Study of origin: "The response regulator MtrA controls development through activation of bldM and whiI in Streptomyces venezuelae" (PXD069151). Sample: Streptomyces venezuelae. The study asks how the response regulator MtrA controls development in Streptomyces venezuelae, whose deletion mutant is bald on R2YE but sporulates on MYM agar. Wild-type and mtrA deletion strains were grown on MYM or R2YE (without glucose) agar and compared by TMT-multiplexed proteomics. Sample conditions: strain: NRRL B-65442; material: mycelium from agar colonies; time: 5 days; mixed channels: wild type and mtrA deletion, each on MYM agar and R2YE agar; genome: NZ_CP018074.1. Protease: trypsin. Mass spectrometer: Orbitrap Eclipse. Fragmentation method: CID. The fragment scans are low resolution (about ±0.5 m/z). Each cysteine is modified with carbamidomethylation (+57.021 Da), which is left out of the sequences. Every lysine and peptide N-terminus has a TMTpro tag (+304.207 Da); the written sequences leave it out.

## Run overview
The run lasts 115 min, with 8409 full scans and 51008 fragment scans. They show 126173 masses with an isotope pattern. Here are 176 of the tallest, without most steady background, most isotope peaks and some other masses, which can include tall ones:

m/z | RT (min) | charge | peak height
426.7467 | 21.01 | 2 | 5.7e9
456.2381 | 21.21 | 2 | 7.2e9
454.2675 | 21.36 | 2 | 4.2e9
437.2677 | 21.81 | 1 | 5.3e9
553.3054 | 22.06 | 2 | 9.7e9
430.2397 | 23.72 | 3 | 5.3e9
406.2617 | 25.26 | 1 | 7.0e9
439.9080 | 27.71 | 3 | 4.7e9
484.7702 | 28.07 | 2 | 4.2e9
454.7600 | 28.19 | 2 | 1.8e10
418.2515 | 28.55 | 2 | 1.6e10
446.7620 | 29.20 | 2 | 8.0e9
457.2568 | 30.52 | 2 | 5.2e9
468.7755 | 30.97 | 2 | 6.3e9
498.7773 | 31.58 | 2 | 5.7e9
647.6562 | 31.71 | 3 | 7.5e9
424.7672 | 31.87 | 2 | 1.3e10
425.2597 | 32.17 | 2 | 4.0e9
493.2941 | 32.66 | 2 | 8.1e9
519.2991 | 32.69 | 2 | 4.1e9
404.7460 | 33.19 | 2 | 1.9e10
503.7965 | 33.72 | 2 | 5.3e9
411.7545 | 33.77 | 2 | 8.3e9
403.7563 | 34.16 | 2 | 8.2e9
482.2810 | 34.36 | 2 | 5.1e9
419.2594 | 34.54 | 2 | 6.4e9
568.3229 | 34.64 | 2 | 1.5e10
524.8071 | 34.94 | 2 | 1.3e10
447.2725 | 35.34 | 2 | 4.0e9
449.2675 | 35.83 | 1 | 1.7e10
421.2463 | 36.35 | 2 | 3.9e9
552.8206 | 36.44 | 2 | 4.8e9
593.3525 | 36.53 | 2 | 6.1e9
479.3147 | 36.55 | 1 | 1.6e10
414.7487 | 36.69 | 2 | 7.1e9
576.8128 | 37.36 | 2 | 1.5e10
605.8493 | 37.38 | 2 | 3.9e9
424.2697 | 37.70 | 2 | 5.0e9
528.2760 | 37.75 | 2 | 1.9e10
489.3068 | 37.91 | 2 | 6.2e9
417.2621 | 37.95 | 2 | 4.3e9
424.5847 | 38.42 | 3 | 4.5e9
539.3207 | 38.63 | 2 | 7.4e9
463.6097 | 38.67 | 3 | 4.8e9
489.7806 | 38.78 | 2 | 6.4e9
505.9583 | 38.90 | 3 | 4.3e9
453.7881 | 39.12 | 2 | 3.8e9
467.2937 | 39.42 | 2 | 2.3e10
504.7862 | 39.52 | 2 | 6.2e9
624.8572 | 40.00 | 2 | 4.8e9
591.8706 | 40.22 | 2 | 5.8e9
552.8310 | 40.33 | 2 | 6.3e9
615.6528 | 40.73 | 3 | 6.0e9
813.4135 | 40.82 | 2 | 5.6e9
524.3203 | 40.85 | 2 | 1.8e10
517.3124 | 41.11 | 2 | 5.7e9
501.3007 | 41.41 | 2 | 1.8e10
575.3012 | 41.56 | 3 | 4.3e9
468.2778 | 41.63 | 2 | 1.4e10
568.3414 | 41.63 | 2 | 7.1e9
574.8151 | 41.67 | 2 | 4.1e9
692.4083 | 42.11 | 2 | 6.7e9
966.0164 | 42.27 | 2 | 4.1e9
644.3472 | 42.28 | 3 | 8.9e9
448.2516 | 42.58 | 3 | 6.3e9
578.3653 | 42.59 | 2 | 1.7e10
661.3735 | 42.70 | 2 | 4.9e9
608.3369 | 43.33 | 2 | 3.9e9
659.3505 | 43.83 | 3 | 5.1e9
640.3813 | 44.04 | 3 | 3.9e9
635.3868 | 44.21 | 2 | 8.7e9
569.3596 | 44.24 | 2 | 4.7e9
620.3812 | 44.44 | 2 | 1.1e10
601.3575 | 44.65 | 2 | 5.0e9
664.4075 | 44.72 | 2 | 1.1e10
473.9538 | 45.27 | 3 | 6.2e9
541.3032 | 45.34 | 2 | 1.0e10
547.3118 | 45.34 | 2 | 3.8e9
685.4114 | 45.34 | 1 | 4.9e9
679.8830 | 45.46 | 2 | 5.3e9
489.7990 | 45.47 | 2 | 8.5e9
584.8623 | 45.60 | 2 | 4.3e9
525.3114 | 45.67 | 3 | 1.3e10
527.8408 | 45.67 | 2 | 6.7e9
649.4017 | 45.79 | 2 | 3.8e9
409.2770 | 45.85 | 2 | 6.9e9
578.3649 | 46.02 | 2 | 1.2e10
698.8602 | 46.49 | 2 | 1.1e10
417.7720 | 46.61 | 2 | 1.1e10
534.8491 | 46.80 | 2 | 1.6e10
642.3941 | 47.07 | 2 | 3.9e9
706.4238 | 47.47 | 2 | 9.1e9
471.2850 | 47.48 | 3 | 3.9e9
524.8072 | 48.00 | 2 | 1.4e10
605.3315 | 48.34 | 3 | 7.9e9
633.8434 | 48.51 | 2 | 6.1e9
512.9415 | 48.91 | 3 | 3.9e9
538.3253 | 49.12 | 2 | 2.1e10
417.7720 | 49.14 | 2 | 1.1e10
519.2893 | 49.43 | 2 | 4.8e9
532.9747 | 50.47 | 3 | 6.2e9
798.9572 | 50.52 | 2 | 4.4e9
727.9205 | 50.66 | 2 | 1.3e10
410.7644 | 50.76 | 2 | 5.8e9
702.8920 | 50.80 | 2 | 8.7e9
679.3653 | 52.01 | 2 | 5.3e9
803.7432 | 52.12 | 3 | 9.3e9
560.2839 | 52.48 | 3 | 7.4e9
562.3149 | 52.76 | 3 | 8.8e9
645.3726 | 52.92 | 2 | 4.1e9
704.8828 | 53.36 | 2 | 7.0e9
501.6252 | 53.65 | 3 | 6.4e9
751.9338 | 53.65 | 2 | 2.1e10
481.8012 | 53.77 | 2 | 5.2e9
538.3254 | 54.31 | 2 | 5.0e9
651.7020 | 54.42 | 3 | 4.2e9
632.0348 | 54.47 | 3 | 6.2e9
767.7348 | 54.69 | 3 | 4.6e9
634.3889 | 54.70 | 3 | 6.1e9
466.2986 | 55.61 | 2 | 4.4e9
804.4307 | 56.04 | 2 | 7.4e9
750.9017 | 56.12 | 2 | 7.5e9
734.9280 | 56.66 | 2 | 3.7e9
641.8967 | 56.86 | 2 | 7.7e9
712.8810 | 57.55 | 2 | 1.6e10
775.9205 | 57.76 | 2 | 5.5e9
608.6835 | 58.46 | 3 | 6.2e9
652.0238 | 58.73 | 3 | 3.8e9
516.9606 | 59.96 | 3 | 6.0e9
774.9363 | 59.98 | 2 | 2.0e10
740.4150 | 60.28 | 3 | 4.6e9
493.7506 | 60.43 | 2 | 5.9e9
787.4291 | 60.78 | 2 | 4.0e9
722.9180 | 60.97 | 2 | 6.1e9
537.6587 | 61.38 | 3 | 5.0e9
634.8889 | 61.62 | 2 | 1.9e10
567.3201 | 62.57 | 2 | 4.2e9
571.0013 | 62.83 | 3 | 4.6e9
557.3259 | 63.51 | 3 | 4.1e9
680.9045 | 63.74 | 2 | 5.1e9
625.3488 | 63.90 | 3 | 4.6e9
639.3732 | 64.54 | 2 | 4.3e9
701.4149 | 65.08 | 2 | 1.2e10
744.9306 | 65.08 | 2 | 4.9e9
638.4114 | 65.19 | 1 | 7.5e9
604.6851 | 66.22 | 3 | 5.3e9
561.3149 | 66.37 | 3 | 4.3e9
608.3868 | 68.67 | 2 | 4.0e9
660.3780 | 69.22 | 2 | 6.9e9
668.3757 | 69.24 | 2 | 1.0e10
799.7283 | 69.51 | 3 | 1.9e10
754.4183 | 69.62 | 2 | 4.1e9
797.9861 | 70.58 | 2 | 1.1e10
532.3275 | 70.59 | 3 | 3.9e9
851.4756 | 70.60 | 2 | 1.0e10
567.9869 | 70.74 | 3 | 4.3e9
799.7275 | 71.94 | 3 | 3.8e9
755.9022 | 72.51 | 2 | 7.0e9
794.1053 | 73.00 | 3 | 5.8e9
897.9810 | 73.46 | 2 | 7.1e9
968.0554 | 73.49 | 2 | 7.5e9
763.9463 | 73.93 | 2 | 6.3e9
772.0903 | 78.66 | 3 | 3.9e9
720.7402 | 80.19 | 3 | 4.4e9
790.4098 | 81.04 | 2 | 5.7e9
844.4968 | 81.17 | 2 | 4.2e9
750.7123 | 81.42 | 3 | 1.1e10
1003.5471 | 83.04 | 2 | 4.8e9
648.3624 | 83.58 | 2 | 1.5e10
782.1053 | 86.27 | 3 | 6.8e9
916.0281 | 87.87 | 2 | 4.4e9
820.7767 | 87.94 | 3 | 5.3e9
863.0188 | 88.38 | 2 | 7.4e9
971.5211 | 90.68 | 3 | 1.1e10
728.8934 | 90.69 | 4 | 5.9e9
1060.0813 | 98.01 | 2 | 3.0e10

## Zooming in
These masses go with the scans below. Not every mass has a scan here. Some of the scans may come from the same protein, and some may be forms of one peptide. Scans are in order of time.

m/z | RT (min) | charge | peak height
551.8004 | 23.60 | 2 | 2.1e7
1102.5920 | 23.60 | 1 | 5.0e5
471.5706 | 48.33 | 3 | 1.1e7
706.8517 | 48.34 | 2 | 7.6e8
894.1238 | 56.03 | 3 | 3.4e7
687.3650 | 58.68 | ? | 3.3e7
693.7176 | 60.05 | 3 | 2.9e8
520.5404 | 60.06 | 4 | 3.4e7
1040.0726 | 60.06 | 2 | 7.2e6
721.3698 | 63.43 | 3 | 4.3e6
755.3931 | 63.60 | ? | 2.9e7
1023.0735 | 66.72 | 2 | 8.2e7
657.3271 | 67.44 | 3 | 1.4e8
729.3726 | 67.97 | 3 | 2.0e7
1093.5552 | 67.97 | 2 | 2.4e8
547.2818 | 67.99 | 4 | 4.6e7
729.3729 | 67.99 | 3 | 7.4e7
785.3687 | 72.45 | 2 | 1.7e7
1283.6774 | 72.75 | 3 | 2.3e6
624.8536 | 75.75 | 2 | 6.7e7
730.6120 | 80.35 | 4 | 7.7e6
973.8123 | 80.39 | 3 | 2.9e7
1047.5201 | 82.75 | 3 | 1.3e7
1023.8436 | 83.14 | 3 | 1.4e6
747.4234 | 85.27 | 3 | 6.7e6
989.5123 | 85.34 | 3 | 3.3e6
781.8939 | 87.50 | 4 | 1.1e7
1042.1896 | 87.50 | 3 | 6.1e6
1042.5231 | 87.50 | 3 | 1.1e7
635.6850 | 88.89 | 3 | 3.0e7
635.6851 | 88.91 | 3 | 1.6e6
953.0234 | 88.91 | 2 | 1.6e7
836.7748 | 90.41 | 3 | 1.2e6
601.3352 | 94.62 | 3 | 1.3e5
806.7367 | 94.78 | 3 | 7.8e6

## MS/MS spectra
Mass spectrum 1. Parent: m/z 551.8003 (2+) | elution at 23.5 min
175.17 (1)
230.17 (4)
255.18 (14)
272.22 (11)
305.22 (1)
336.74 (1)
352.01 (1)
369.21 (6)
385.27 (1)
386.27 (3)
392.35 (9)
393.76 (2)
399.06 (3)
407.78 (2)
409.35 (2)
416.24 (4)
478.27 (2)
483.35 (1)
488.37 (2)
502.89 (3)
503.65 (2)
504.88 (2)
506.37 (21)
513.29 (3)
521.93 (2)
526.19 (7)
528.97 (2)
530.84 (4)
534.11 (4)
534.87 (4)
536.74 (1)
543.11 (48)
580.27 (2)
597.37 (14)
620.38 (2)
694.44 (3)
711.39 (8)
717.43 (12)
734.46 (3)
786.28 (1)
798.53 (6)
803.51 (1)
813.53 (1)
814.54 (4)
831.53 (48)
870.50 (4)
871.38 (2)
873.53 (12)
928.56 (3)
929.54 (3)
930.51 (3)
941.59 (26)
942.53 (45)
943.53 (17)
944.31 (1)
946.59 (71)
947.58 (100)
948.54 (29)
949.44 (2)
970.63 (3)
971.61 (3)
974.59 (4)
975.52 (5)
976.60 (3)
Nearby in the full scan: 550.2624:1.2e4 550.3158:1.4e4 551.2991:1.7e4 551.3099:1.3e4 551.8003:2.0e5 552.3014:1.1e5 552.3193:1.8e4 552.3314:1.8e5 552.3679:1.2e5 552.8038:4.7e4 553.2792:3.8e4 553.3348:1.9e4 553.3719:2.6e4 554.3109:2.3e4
Peptide: SNPNNPR
Confidence: firm, 98%
Annotated peaks:
ion	m/z
y1	175.17
y2-NH3	255.18
y2	272.22
y3-NH3	369.21
y3	386.27
b1	392.35
b2-H2O	488.37
b2	506.37
parent-H2O++	543.11
y5	597.37
y6-NH3	694.44
y6	711.39
b4	717.43
b5-NH3	814.54
b5	831.53
b6	928.56

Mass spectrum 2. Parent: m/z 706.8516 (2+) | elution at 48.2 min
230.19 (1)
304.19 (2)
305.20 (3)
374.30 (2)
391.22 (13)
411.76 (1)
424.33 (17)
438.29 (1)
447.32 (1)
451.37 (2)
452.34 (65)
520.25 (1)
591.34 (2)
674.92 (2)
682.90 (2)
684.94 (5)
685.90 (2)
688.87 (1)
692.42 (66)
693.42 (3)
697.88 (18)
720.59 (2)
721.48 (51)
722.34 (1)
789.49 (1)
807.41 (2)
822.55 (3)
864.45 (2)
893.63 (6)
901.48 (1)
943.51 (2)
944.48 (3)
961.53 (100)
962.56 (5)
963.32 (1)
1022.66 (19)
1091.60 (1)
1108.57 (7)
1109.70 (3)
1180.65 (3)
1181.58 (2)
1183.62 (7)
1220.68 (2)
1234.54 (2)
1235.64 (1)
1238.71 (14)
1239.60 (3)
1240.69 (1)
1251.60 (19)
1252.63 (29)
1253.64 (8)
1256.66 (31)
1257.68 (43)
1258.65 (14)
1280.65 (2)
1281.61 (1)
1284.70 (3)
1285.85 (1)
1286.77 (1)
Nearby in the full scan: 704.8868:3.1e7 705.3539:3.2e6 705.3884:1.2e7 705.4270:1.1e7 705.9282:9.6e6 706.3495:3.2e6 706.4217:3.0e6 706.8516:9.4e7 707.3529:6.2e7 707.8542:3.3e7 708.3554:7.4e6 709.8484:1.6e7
Peptide: FPGDTAESER
Confidence: firm, 99%
Annotated peaks:
ion	m/z
y3	391.22
a1	424.33
b1	452.34
y5	591.34
y6	692.42
parent-H2O++	697.88
b4	721.48
b4 isotope	722.34
b5	822.55
y8	864.45
b6	893.63
y9-NH3	944.48
y9	961.53
y9 isotope	962.56
b7	1022.66
b9-H2O	1220.68
b9	1238.71
b9 isotope	1239.60

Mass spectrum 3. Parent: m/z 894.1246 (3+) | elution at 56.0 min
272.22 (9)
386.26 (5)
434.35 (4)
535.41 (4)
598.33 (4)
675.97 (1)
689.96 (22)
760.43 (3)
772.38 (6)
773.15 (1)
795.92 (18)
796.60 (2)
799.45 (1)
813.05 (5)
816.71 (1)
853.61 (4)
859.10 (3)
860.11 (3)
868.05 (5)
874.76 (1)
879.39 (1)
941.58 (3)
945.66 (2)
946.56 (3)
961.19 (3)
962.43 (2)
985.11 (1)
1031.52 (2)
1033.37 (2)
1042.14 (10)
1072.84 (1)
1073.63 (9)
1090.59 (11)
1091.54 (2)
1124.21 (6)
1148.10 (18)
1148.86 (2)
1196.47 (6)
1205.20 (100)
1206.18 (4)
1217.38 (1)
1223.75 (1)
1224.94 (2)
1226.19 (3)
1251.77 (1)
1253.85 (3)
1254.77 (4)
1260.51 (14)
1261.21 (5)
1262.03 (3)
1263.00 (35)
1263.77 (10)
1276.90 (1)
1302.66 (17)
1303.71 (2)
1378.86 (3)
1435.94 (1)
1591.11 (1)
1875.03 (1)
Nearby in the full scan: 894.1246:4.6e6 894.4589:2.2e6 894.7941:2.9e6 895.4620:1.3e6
Peptide: ETPGAWKPDQYSNPN[+0.9840]NPR
Confidence: good, 95%
Annotated peaks:
ion	m/z
y2	272.22
y3	386.26
b1	434.35
b2	535.41
y5	598.33
b7++	689.96
b5	760.43
b9++	795.92
y7	799.45
y12-H2O++	859.10
b10++	860.11
y12++	868.05
b11++	941.58
b6	946.56
y13++	961.19
b13++	1042.14
y16++	1073.63
y9	1090.59
y9 isotope	1091.54
y17++	1124.21
b15++	1148.10
b16++	1205.20
b17++	1253.85
y11	1302.66
y11 isotope	1303.71
b7	1378.86

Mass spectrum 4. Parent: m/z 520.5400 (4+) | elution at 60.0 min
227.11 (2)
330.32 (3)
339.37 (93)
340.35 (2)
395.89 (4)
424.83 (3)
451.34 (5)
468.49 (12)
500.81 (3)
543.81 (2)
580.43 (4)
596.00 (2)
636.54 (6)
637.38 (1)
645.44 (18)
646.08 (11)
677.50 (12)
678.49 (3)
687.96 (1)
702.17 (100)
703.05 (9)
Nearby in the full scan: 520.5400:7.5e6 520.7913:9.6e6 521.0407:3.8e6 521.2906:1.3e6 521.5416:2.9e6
Peptide: TTGCHDITVLPEK
Confidence: firm, 98%
Annotated peaks:
ion	m/z
y3++	339.37
y4++	395.89
y1	451.34
y2	580.43
b9-H2O++	636.54
b9++	645.44
y3	677.50
b10++	702.17

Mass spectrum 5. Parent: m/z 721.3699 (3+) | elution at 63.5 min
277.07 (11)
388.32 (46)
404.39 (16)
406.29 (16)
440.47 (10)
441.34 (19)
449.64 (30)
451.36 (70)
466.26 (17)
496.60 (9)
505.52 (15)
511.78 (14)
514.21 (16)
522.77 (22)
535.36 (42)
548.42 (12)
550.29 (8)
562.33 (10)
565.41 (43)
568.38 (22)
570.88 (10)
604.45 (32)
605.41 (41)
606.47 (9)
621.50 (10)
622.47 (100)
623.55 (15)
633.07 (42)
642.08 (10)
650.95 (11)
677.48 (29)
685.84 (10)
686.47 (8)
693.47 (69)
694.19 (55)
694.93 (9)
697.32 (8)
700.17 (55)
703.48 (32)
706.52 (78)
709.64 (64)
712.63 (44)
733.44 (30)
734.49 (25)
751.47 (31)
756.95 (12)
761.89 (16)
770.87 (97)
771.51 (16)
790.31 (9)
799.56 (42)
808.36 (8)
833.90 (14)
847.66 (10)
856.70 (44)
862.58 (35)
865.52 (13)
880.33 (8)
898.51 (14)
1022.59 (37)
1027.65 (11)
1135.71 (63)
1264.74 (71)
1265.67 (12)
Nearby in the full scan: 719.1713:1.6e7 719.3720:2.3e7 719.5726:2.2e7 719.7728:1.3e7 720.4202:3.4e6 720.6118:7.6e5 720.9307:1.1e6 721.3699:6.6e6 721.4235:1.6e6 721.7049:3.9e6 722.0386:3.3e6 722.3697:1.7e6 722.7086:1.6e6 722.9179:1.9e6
Peptide: VTVEECLEM[+15.9949]EGNK
Confidence: firm, 99%
Annotated peaks:
ion	m/z
b1	404.39
y1	451.36
b2 or y6-H2O++	505.52
b6++	511.78
y6++	514.21
y2-NH3	548.42
y2	565.41
b7++	568.38
y7++	570.88
b3	604.45
y3	622.47
y3 isotope	623.55
b8++	633.07
y8++	650.95
b9++	706.52
b4	733.44
y4	751.47
b10-H2O++	761.89
b10++	770.87
b11++	799.56
b12-H2O++	847.66
b12++	856.70
b5	862.58
y5	898.51
b6	1022.59
y6	1027.65
b7	1135.71
b8	1264.74
b8 isotope	1265.67

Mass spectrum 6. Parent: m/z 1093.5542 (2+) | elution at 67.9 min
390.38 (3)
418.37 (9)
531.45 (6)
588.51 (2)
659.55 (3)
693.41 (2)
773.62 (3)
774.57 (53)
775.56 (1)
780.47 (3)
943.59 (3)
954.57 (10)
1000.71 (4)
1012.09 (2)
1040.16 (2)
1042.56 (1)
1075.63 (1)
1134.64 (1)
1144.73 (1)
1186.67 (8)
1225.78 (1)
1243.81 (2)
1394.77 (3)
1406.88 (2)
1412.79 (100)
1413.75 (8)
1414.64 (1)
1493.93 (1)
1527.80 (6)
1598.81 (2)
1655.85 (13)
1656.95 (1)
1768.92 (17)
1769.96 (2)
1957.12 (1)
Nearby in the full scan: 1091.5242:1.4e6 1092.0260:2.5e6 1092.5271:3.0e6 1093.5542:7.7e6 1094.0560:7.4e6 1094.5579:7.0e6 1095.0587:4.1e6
Peptide: IIGADPEGSVYSGGSGRPY
Confidence: firm, 99%
Annotated peaks:
ion	m/z
a1	390.38
b1	418.37
b2	531.45
b3	588.51
b4	659.55
y7	693.41
b5	774.57
b5 isotope	775.56
y8	780.47
y9	943.59
b17++	954.57
b7	1000.71
y10	1042.56
b9	1144.73
y12	1186.67
b10-H2O	1225.78
b10	1243.81
y14-H2O	1394.77
b11	1406.88
y14	1412.79
y14 isotope	1413.75
b12	1493.93
y15	1527.80
y16	1598.81
y17	1655.85
y17 isotope	1656.95
y18	1768.92
y18 isotope	1769.96

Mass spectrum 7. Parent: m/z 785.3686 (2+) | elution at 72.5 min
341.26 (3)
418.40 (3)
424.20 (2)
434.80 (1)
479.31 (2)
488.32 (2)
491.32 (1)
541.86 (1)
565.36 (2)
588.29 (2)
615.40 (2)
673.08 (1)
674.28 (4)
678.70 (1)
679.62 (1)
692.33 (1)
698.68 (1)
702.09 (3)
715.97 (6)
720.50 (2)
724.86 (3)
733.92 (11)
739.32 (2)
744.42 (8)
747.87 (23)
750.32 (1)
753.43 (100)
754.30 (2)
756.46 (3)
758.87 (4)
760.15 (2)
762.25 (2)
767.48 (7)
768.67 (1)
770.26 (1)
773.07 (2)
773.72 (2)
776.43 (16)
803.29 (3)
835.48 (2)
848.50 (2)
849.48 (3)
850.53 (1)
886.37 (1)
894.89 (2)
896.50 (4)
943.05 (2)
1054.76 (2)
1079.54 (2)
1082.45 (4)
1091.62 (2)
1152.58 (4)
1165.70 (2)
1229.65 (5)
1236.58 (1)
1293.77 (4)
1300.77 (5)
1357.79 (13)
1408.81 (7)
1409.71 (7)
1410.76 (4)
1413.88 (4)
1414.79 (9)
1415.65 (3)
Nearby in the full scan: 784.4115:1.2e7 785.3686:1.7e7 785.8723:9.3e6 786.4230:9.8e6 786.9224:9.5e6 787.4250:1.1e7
Peptide: IFSDEWM[+15.9949]AGHG
Confidence: firm, 99%
Annotated peaks:
ion	m/z
y4	341.26
b1	418.40
y5	488.32
y6	674.28
b10++	747.87
b4	767.48
b4 isotope	768.67
parent-H2O++	776.43
y7	803.29
b5	896.50
b6	1082.45
y10	1152.58
b7	1229.65
b8	1300.77
b9	1357.79

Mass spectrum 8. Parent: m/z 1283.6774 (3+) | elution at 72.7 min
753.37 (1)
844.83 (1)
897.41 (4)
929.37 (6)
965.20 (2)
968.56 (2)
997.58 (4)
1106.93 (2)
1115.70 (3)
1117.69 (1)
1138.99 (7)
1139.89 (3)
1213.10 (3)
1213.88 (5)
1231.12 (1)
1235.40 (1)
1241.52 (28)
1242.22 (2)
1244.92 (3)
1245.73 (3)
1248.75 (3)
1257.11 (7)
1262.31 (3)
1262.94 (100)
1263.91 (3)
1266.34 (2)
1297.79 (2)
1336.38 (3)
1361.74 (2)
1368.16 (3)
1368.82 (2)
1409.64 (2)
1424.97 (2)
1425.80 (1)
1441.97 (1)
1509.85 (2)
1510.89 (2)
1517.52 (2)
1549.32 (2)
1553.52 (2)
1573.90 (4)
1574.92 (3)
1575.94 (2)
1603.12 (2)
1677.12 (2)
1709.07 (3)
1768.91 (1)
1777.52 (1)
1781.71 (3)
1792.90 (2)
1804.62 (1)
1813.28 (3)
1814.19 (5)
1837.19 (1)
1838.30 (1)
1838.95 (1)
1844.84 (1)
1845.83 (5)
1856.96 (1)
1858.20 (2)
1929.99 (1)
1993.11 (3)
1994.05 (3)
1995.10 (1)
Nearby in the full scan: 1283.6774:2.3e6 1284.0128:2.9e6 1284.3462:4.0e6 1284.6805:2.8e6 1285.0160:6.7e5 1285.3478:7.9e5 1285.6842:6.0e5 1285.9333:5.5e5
Peptide: EYGVSQM[+15.9949]PIVKPGAGHPDVM[+15.9949]AAEVVGSVVER
Confidence: good, 90%
Annotated peaks:
ion	m/z
b11++	929.37
b16++	1138.99
y21++	1213.10
y12-NH3	1245.73
y22++ or y12	1262.94
y13	1361.74
y15	1573.90
y15 isotope	1574.92

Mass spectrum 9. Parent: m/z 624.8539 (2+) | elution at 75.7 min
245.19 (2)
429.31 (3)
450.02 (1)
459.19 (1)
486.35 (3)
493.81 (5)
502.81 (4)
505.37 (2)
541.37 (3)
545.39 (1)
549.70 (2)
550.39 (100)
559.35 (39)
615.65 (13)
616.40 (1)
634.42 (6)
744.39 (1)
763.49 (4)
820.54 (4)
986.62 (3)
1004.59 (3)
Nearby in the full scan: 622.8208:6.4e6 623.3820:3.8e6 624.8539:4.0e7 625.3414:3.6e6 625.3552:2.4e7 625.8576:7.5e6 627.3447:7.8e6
Peptide: unassigned

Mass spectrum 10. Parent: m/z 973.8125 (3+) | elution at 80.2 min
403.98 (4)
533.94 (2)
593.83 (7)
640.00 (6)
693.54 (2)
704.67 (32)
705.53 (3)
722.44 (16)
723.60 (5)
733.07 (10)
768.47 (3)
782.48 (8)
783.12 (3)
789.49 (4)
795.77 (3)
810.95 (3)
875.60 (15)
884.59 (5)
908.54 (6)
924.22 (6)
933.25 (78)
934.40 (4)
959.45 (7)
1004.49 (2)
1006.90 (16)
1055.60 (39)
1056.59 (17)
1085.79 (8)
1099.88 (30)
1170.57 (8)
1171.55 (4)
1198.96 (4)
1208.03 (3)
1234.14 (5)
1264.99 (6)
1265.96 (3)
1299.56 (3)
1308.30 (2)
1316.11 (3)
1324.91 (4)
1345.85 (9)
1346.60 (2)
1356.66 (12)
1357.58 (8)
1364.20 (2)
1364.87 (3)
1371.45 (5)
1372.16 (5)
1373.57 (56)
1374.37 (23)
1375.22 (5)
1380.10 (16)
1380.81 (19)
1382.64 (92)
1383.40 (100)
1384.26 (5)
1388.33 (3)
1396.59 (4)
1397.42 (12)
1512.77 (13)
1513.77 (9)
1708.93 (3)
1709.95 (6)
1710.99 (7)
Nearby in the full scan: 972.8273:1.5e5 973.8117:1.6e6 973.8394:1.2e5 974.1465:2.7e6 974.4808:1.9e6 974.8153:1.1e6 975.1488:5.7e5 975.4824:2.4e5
Peptide: SGGSGRPYLVEGVGEDFWPTAYDR
Confidence: firm, 99%
Annotated peaks:
ion	m/z
b6++	403.98
b8++	533.94
b10++	640.00
b11++	704.67
y6	722.44
y6 isotope	723.60
b12++	733.07
b13++	782.48
b6-NH3	789.49
b14++	810.95
b15++ or a7	875.60
y7	908.54
b16-H2O++	924.22
b16++	933.25
b17++	1006.90
y8	1055.60
y8 isotope	1056.59
b18++	1099.88
y9	1170.57
y9 isotope	1171.55
b21++	1234.14
y10	1299.56
y11	1356.66
y11 isotope	1357.58
b23-H2O++	1364.20
b23++	1373.57
y13	1512.77
y13 isotope	1513.77

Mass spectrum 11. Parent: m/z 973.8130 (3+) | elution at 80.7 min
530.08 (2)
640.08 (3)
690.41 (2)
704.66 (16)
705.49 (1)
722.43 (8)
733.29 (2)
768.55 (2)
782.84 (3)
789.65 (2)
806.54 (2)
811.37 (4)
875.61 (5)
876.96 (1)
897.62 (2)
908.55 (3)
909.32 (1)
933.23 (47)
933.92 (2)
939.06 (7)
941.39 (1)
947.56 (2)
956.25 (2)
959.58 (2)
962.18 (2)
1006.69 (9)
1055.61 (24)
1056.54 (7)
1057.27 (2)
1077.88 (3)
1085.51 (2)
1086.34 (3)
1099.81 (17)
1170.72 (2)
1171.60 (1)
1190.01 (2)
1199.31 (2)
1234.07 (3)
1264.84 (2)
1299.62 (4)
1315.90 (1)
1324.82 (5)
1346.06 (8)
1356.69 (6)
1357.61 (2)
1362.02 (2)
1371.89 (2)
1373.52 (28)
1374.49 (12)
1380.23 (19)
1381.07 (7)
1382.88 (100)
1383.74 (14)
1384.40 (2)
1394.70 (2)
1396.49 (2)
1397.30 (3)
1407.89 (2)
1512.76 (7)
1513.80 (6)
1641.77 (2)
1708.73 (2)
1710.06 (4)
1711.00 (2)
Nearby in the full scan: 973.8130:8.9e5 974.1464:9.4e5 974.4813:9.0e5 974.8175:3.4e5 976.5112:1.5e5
The same precursor as scan 10. The peaks in common include scan 10's b23++, y6, y7, y8, y9, y10, y11 and y13.
Peptide: SGGSGRPYLVEGVGEDFWPTAYDR
Confidence: firm, 99%
Annotated peaks:
ion	m/z
b10++	640.08
b11++	704.66
y6	722.43
b6	806.54
y7	908.55
b16++	933.23
b17++	1006.69
y8	1055.61
y8 isotope	1056.54
b18++	1099.81
y9	1170.72
y9 isotope	1171.60
y23++	1264.84
y10	1299.62
y11	1356.69
y11 isotope	1357.61
b23++	1373.52
y13	1512.76
y13 isotope	1513.80
y14	1641.77

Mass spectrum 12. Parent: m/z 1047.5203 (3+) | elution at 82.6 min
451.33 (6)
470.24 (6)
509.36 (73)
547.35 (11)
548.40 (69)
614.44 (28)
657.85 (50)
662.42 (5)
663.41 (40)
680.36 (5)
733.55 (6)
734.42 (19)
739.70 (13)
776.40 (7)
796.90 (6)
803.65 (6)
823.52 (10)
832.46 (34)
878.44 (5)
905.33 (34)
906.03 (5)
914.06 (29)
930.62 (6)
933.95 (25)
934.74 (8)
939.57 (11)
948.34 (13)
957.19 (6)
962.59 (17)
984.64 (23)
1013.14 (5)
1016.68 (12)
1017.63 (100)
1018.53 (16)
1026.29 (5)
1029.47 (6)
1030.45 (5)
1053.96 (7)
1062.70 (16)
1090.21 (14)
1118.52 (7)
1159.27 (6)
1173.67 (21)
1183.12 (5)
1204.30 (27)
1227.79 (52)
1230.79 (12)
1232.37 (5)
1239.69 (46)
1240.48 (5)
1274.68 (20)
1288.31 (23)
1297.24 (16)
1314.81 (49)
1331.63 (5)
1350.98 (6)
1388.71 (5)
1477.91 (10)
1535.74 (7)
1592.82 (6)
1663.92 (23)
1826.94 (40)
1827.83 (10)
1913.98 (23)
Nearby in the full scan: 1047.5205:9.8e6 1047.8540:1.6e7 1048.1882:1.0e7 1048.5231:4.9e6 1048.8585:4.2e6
Peptide: ALDGDEGPNTGGM[+15.9949]GAYSPLPWADPK
Confidence: firm, 99%
Annotated peaks:
ion	m/z
y1	451.33
y6++	509.36
y2	548.40
y8++	614.44
y9++	657.85
y3	663.41
y4	734.42
y10++	739.70
b5	776.40
b14++	796.90
y12++	803.65
b15-H2O++	823.52
b15++	832.46
b16++	914.06
y15++	933.95
b7	962.59
y16++	984.64
y6	1017.63
y6 isotope	1018.53
b19++	1062.70
y18++	1090.21
y19++	1118.52
b9	1173.67
y20++	1183.12
b21++	1204.30
y8	1227.79
b22-H2O++	1230.79
b22++	1239.69
b10	1274.68
b23-H2O++	1288.31
b23++	1297.24
y9	1314.81
b11	1331.63
b12	1388.71
y10	1477.91
b13	1535.74
b14	1592.82
b15	1663.92
b16	1826.94
b16 isotope	1827.83
b17	1913.98

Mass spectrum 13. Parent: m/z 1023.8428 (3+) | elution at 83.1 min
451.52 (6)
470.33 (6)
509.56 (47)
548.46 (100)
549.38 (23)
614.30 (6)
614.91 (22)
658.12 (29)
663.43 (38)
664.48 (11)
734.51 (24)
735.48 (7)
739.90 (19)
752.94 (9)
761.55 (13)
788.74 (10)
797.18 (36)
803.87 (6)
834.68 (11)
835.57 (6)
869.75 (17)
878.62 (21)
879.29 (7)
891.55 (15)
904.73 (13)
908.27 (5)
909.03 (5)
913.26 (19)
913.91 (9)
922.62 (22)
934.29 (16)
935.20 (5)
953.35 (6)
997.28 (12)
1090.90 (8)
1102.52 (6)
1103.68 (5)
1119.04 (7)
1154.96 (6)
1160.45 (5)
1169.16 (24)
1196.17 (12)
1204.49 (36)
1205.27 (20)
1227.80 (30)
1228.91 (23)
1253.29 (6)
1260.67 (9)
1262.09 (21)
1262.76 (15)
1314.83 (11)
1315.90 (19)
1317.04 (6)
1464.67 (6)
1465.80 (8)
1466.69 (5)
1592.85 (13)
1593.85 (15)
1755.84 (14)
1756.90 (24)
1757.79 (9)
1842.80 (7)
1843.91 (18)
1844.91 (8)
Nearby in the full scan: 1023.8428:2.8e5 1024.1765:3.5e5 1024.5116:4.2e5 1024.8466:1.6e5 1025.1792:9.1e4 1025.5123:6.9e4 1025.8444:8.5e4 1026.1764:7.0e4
Relative to scan 12, this peptide measures about 71.03 Da lighter. Recurring here: scan 12's y4, y6++, y8, y8++, y9, y9++, y12++ and y15++. Moved by the same mass, divided by the ion's charge: that scan's b7 to 891.55 (b6 here), b9 to 1102.52 (b8 here), b11 to 1260.67 (b10 here), b13 to 1464.67 (b12 here), b14++ to 761.55 (b13++ here).
Peptide: LDGDEGPNTGGM[+15.9949]GAYSPLPWADPK
Confidence: firm, 99%
Annotated peaks:
ion	m/z
y1	451.52
y6++	509.56
y2	548.46
y2 isotope	549.38
y8++	614.30
y9++	658.12
y3	663.43
y3 isotope	664.48
y4	734.51
y4 isotope	735.48
b13++	761.55
b14++	797.18
y12++	803.87
b5	834.68
b5 isotope	835.57
b15-H2O++	869.75
b15++	878.62
b6	891.55
b16-H2O++	913.26
y15++	934.29
b8	1102.52
y19++	1119.04
b21++	1204.49
y8	1227.80
y8 isotope	1228.91
b10	1260.67
y9	1314.83
b12	1464.67
b14	1592.85
b14 isotope	1593.85
b15	1755.84
b16	1842.80

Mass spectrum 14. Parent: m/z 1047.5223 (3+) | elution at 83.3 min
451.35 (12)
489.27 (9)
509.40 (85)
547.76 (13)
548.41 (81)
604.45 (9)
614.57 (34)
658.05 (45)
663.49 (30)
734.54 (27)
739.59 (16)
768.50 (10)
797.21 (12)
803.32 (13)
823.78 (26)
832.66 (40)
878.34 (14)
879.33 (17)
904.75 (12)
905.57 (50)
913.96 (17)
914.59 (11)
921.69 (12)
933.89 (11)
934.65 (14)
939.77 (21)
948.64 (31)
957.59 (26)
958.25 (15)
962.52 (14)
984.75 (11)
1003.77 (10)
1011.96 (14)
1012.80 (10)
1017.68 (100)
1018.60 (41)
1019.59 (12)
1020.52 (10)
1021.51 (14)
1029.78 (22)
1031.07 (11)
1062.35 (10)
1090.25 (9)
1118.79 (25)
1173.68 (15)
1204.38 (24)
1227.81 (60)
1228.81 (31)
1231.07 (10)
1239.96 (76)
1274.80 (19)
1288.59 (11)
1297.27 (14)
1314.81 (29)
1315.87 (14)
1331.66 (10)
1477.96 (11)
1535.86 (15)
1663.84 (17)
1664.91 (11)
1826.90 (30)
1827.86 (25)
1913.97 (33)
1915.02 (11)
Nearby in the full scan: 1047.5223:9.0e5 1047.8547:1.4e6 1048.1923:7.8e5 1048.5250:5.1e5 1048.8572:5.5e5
The same precursor as scan 12. Recurring here: that scan's y9, y9++, y10, y10++, y15++, y16++, y18++ and y19++.
Peptide: ALDGDEGPNTGGM[+15.9949]GAYSPLPWADPK
Confidence: firm, 99%
Annotated peaks:
ion	m/z
y1	451.35
y6++	509.40
y2	548.41
b3	604.45
y8++	614.57
y9++	658.05
y3	663.49
y4	734.54
y10++	739.59
b13++	768.50
b14++	797.21
b15++	832.66
b6 or y14++	905.57
b16++	913.96
y15++	933.89
b17-H2O++	948.64
b17++	957.59
b7	962.52
y16++	984.75
y6	1017.68
y6 isotope	1018.60
y18++	1090.25
y19++	1118.79
b9	1173.68
b21++	1204.38
y8	1227.81
y8 isotope	1228.81
b22++	1239.96
b10	1274.80
b23++	1297.27
y9	1314.81
y9 isotope	1315.87
b11	1331.66
y10	1477.96
b13	1535.86
b15	1663.84
b15 isotope	1664.91
b16	1826.90
b16 isotope	1827.86
b17	1913.97
b17 isotope	1915.02

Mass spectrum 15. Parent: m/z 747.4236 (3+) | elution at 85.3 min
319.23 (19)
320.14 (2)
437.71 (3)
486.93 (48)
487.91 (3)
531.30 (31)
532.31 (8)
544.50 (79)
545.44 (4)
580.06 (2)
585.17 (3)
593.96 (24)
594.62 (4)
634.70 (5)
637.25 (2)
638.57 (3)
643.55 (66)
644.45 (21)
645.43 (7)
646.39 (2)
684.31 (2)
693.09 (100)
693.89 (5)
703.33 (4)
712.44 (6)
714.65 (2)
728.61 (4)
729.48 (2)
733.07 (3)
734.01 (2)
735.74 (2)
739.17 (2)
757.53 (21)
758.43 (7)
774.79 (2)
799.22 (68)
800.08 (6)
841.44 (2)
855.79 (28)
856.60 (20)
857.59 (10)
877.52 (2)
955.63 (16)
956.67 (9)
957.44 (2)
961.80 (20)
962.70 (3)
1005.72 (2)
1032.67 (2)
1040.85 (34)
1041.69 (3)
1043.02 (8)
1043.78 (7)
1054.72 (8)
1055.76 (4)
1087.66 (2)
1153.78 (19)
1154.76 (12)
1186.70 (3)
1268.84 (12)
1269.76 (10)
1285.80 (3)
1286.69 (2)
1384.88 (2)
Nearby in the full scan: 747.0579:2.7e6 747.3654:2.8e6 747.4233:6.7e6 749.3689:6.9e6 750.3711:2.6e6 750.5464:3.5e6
Peptide: RELGPDDVVVVLLPDSGR
Confidence: firm, 99%
Annotated peaks:
ion	m/z
y3	319.23
b6++	486.93
y5	531.30
y5 isotope	532.31
b7++	544.50
b8++	593.96
b9++	643.55
y6	644.45
y6 isotope	645.43
b10++	693.09
y7	757.53
y7 isotope	758.43
b12++	799.22
b13++	855.79
y8	856.60
y9	955.63
y9 isotope	956.67
b15++	961.80
y10	1054.72
y10 isotope	1055.76
b7	1087.66
y11	1153.78
y11 isotope	1154.76
b8	1186.70
y12	1268.84
y12 isotope	1269.76
b9	1285.80
b9 isotope	1286.69
b10	1384.88

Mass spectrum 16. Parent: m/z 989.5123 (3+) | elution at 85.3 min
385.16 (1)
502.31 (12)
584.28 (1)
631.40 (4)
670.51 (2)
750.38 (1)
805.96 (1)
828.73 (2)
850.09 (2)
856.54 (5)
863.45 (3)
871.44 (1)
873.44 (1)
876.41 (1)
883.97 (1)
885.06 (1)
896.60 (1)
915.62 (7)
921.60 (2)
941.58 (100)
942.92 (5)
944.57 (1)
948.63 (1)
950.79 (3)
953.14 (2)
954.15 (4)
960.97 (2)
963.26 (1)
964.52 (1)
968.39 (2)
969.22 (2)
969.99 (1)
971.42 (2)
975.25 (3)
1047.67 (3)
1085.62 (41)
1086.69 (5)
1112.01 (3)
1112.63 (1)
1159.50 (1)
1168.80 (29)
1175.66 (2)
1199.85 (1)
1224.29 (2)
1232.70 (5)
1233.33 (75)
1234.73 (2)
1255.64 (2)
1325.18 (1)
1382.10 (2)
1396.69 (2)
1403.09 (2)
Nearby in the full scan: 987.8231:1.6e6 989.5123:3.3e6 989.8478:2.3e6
Peptide: no confident match

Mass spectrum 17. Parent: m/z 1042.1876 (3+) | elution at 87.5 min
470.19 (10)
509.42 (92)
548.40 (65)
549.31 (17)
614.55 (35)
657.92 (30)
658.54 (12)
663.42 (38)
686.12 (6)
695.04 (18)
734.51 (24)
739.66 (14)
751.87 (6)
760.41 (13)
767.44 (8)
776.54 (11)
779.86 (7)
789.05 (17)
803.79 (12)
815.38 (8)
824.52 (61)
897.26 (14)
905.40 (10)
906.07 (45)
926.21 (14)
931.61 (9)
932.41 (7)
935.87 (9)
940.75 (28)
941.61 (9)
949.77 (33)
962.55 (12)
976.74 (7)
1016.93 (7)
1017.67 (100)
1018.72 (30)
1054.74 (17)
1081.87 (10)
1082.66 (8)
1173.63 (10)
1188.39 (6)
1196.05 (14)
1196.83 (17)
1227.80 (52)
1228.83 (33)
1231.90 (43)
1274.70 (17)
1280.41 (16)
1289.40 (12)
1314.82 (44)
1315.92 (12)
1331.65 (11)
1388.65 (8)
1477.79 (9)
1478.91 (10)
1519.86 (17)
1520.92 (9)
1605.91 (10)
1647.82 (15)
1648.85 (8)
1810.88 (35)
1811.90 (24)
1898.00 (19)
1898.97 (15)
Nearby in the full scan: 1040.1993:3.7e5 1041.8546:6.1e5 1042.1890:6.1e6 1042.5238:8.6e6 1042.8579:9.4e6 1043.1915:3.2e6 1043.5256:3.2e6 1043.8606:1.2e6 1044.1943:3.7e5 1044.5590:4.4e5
Compared with scan 12, the neutral mass is about 16.00 Da lighter. Shared peaks include scan 12's y6++, y8, y8++, y9, y9++, y10, y10++ and y12++. Moved by the same mass, divided by the ion's charge: scan 12's b13 to 1519.86, b14++ to 789.05, b15 to 1647.82, b15++ to 824.52, b16 to 1810.88.
Peptide: ALDGDEGPNTGGMGAYSPLPWADPK
Confidence: firm, 99%
Annotated peaks:
ion	m/z
y6++	509.42
y2	548.40
y2 isotope	549.31
y8++	614.55
y9++	657.92
y3	663.42
b12-H2O++	686.12
b12++	695.04
y4	734.51
y10++	739.66
b13++	760.41
b5	776.54
b14-H2O++	779.86
b14++	789.05
y12++	803.79
b15-H2O++	815.38
b15++	824.52
b16-H2O++ or y14++	897.26
b6	905.40
b16++	906.07
y15++	926.21
b17-H2O++	940.75
b17++	949.77
b7	962.55
y16++	976.74
y6	1017.67
y6 isotope	1018.72
b19++	1054.74
b9	1173.63
b21++	1196.05
y8	1227.80
y8 isotope	1228.83
b22++	1231.90
b10	1274.70
b23-H2O++	1280.41
b23++	1289.40
y9	1314.82
y9 isotope	1315.92
b11	1331.65
b12	1388.65
y10	1477.79
y10 isotope	1478.91
b13	1519.86
b13 isotope	1520.92
y12	1605.91
b15	1647.82
b15 isotope	1648.85
b16	1810.88
b16 isotope	1811.90
b17	1898.00
b17 isotope	1898.97

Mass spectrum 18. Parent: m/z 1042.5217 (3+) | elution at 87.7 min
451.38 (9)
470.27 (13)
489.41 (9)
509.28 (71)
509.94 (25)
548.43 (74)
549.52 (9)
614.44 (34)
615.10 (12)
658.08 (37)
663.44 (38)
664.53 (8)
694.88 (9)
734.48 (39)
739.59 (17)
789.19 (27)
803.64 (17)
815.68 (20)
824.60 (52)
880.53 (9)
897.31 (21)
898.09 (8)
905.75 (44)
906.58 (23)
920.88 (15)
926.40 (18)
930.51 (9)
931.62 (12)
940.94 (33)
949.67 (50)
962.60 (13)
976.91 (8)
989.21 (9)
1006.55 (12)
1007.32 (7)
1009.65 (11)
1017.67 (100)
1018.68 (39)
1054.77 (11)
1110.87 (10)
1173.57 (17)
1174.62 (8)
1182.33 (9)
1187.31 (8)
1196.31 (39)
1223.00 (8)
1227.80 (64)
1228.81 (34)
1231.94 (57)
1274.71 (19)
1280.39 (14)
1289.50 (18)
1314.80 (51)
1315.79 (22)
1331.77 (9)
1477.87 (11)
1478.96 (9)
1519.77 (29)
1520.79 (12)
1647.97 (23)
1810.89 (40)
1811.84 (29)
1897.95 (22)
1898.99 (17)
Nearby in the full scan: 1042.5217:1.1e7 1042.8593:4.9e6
Peptide: ALDGDEGPNTGGMGAYSPLPWADPK at M+1
Confidence: good, 95%
Annotated peaks:
ion	m/z
y1	451.38
b2	489.41
y6++	509.28
y2	548.43
y2 isotope	549.52
y8++	614.44
y9++	658.08
y3	663.44
y3 isotope	664.53
b12++	694.88
y4	734.48
y10++	739.59
b14++	789.19
y12++	803.64
b15-H2O++	815.68
b15++	824.60
b16++	905.75
y15++	926.40
b17++	949.67
b7	962.60
y16++	976.91
b18-H2O++	989.21
y6	1017.67
y6 isotope	1018.68
b19++	1054.77
y19++	1110.87
b9	1173.57
b9 isotope	1174.62
b21-H2O++	1187.31
b21++	1196.31
y8	1227.80
y8 isotope	1228.81
b22++	1231.94
b10	1274.71
b23-H2O++	1280.39
b23++	1289.50
y9	1314.80
y9 isotope	1315.79
b11	1331.77
y10	1477.87
y10 isotope	1478.96
b13	1519.77
b13 isotope	1520.79
b15	1647.97
b16	1810.89
b16 isotope	1811.84
b17	1897.95
b17 isotope	1898.99

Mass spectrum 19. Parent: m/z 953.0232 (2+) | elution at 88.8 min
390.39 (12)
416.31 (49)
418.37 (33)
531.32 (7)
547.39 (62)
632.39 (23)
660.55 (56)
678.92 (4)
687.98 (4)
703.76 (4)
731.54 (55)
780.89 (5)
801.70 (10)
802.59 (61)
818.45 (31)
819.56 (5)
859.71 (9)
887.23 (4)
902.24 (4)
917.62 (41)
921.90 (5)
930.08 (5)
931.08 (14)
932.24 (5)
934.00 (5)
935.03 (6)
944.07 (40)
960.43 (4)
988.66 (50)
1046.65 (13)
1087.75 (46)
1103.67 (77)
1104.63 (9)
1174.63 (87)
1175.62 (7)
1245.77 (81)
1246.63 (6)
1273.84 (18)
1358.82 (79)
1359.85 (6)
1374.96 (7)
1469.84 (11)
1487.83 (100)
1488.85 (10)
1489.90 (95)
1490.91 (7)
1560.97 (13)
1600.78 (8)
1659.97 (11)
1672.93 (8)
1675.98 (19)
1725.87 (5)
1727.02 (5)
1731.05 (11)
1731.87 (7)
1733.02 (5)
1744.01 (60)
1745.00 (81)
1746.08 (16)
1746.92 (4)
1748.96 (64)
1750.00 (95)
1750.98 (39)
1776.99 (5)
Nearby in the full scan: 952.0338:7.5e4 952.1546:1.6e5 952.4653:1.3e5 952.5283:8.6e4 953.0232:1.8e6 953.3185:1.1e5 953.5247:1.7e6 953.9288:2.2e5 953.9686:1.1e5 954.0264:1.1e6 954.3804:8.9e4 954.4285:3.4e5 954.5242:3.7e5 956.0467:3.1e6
Peptide: LELAAGEVWTDAVAR
Confidence: firm, 99%
Annotated peaks:
ion	m/z
a1	390.39
y4	416.31
b1	418.37
y5	531.32
b2	547.39
y6	632.39
b3	660.55
b4	731.54
b5	802.59
y7	818.45
y7 isotope	819.56
b6	859.71
y8	917.62
parent-H2O++	944.07
b7	988.66
y9	1046.65
b8	1087.75
y10	1103.67
y10 isotope	1104.63
y11	1174.63
y11 isotope	1175.62
y12	1245.77
y12 isotope	1246.63
b9	1273.84
y13	1358.82
y13 isotope	1359.85
b10	1374.96
y14-H2O	1469.84
y14	1487.83
y14 isotope	1488.85
b11	1489.90
b11 isotope	1490.91
b12	1560.97
b13	1659.97
b14	1731.05
b14 isotope	1731.87

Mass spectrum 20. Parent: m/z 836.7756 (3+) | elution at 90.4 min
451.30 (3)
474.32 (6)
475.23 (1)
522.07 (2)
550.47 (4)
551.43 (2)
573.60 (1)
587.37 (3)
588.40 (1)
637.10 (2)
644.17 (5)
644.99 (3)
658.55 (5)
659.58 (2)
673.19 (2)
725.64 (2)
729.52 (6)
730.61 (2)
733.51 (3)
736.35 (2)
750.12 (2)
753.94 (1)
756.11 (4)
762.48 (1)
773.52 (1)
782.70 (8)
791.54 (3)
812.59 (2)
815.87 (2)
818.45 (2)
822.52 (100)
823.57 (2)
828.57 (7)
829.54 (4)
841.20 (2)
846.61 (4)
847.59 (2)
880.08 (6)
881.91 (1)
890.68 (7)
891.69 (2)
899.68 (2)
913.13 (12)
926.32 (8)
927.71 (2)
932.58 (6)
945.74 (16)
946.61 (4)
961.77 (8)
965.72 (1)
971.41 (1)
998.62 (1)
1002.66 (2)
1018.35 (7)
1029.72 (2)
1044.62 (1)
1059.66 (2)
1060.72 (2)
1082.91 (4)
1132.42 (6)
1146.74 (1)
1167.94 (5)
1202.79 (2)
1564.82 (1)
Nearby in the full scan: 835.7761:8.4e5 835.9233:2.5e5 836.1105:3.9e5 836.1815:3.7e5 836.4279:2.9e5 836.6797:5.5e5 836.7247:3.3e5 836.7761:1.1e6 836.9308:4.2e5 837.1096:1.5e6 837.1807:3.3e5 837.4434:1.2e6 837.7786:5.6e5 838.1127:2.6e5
Peptide: EEGLLVGGSCGM[+15.9949]AVVAALEVAR
Confidence: firm, 99%
Annotated peaks:
ion	m/z
y4	474.32
y4 isotope	475.23
y5	587.37
y5 isotope	588.40
y6	658.55
y6 isotope	659.58
y14++	725.64
y7	729.52
y7 isotope	730.61
b4	733.51
b12++	756.11
b13++	791.54
b14++	841.20
b5	846.61
b5 isotope	847.59
b15++	890.68
b16++	926.32
b6	945.74
b6 isotope	946.61
b17++	961.77
b7	1002.66
b18++	1018.35
b8	1059.66
b20++	1132.42
b9	1146.74
b21++	1167.94
y12	1202.79

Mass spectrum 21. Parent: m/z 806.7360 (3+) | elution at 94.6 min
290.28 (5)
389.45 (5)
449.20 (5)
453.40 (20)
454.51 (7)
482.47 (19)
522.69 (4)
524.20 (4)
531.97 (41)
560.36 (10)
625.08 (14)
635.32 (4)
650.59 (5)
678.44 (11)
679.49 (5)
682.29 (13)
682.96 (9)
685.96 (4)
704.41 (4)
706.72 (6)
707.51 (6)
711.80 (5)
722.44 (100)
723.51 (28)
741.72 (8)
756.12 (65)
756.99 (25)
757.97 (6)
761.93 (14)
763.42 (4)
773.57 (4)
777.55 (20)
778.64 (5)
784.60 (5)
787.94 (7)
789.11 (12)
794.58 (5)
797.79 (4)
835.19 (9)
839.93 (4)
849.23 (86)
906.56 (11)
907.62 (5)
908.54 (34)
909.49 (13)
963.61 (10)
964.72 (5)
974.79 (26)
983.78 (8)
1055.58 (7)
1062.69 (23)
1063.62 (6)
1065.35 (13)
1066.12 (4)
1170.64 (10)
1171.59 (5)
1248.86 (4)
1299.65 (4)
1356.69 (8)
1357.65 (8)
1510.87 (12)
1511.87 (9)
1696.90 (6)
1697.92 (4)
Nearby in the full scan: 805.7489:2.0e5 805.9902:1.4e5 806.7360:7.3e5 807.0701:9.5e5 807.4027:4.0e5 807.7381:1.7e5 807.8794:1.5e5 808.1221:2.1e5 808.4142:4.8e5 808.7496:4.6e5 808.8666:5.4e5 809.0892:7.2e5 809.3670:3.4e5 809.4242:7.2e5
Against scan 10, this peptide measures about 501.23 Da lighter. The peaks in common include scan 10's y6, y7, y8, y9, y10 and y11. Moved by the same mass, divided by the ion's charge: scan 10's b12++ to 482.47 (b6++ here), b13++ to 531.97 (b7++ here), b14++ to 560.36 (b8++ here), b16++ to 682.29 (b10++ here), b17++ to 756.12 (b11++ here).
Peptide: PYLVEGVGEDFWPTAYDR
Confidence: firm, 99%
Annotated peaks:
ion	m/z
y2	290.28
y3	453.40
y3 isotope	454.51
b6++	482.47
y4	524.20
b7++	531.97
b8++	560.36
b9++	625.08
b3	678.44
b3 isotope	679.49
b10++	682.29
y6-H2O	704.41
y6	722.44
y6 isotope	723.51
b11++	756.12
b4	777.55
b4 isotope	778.64
b12-H2O++	839.93
b12++	849.23
b5	906.56
b5 isotope	907.62
y7	908.54
y7 isotope	909.49
b6	963.61
b6 isotope	964.72
b15-H2O++	974.79
b15++	983.78
y8	1055.58
b7	1062.69
b7 isotope	1063.62
b16++	1065.35
y9	1170.64
y9 isotope	1171.59
b9	1248.86
y10	1299.65
y11	1356.69
y11 isotope	1357.65
b11	1510.87
b11 isotope	1511.87
b12	1696.90
b12 isotope	1697.92

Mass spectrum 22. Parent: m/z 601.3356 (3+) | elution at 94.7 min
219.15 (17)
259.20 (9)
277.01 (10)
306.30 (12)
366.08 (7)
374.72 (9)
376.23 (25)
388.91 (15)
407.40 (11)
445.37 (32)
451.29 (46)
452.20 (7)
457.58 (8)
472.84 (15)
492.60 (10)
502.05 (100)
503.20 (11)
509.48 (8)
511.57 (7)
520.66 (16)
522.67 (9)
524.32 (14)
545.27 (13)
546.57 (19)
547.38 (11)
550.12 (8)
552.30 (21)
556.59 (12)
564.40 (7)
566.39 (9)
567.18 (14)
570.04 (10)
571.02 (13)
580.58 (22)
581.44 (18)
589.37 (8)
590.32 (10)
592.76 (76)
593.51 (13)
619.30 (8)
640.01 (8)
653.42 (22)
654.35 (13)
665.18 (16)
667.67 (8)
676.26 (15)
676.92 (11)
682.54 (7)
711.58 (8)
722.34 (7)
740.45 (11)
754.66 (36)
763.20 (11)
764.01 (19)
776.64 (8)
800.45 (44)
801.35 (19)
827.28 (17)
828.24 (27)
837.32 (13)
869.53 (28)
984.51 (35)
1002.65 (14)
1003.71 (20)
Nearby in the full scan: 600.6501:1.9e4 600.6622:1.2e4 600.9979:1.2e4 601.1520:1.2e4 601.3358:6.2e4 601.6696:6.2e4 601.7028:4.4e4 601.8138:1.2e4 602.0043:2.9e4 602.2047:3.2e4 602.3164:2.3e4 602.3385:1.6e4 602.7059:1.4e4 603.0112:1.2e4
Peptide: FQPVLIPEPTVEE
Confidence: fair, 75%
Annotated peaks:
ion	m/z
y2-H2O	259.20
y2	277.01
y3	376.23
b5++	445.37
b6++	502.05
b2	580.58
b11-H2O++	754.66
b4	776.64
y7	800.45
y7 isotope	801.35
b12++	828.24
b6	1002.65

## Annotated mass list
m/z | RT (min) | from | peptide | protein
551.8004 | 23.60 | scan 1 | SNPNNPR | CbsSV
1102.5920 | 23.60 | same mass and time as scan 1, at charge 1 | SNPNNPR | CbsSV
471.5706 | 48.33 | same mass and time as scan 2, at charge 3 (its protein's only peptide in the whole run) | FPGDTAESER | ABC transporter ATP-binding protein (A0A5P2DBX8) (rests on one peptide)
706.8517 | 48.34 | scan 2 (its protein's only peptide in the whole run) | FPGDTAESER | ABC transporter ATP-binding protein (A0A5P2DBX8) (rests on one peptide)
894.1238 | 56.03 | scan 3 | ETPGAWKPDQYSNPN[+0.9840]NPR | CbsSV
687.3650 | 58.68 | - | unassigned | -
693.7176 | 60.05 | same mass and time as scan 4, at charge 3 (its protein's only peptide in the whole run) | TTGCHDITVLPEK | Secreted protein (A0A5P2AZB1) (rests on one peptide)
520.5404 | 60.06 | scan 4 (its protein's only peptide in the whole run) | TTGCHDITVLPEK | Secreted protein (A0A5P2AZB1) (rests on one peptide)
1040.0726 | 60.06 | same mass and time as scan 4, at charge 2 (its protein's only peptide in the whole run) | TTGCHDITVLPEK | Secreted protein (A0A5P2AZB1) (rests on one peptide)
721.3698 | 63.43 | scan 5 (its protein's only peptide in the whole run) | VTVEECLEM[+15.9949]EGNK | Dimethylallyltranstransferase (A0A5P2CWR8) (rests on one peptide)
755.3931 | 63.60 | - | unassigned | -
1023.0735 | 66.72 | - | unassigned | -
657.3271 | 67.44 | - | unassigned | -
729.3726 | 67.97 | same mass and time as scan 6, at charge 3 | IIGADPEGSVYSGGSGRPY | CbsSV
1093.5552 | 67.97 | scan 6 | IIGADPEGSVYSGGSGRPY | CbsSV
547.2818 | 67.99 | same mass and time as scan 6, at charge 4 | IIGADPEGSVYSGGSGRPY | CbsSV
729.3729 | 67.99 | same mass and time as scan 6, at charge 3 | IIGADPEGSVYSGGSGRPY | CbsSV
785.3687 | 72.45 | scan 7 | IFSDEWM[+15.9949]AGHG | CbsSV
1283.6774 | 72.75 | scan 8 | EYGVSQM[+15.9949]PIVKPGAGHPDVM[+15.9949]AAEVVGSVVER | CbsSV
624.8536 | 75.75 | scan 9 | unassigned | -
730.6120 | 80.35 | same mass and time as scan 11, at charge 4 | SGGSGRPYLVEGVGEDFWPTAYDR | CbsSV
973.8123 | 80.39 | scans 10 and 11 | SGGSGRPYLVEGVGEDFWPTAYDR | CbsSV
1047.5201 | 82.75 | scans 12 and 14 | ALDGDEGPNTGGM[+15.9949]GAYSPLPWADPK | purD
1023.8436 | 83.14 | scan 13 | LDGDEGPNTGGM[+15.9949]GAYSPLPWADPK | purD
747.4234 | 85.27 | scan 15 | RELGPDDVVVVLLPDSGR | CbsSV
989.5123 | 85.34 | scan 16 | unassigned | -
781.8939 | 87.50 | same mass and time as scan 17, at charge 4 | ALDGDEGPNTGGMGAYSPLPWADPK | purD
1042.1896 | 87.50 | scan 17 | ALDGDEGPNTGGMGAYSPLPWADPK | purD
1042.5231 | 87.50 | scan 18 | ALDGDEGPNTGGMGAYSPLPWADPK at M+1 | purD
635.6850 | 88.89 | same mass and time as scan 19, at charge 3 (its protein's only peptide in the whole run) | LELAAGEVWTDAVAR | murB (rests on one peptide)
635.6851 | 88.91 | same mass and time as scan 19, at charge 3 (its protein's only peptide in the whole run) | LELAAGEVWTDAVAR | murB (rests on one peptide)
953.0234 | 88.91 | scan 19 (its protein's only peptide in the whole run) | LELAAGEVWTDAVAR | murB (rests on one peptide)
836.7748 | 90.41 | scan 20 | EEGLLVGGSCGM[+15.9949]AVVAALEVAR | CbsSV
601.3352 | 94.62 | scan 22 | FQPVLIPEPTVEE (uncertain) | Clp protease (A0A5P2B0W9), if the peptide is right
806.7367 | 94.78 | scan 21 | PYLVEGVGEDFWPTAYDR | CbsSV

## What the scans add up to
- Scans 1, 3, 6, 7, 8, 10, 11, 15, 20 and 21: 9 peptides of Cystathionine beta-synthase (CbsSV, Q9EYM7). These scans cover residues 138-155, 203-237, 261-299, 305-315 and 358-388 of its 463 residues.
- Scans 12, 13, 14, 17 and 18: 2 peptides of Phosphoribosylamine--glycine ligase (purD, A0A5P2CMX3). These scans cover residues 206-230 of its 417 residues.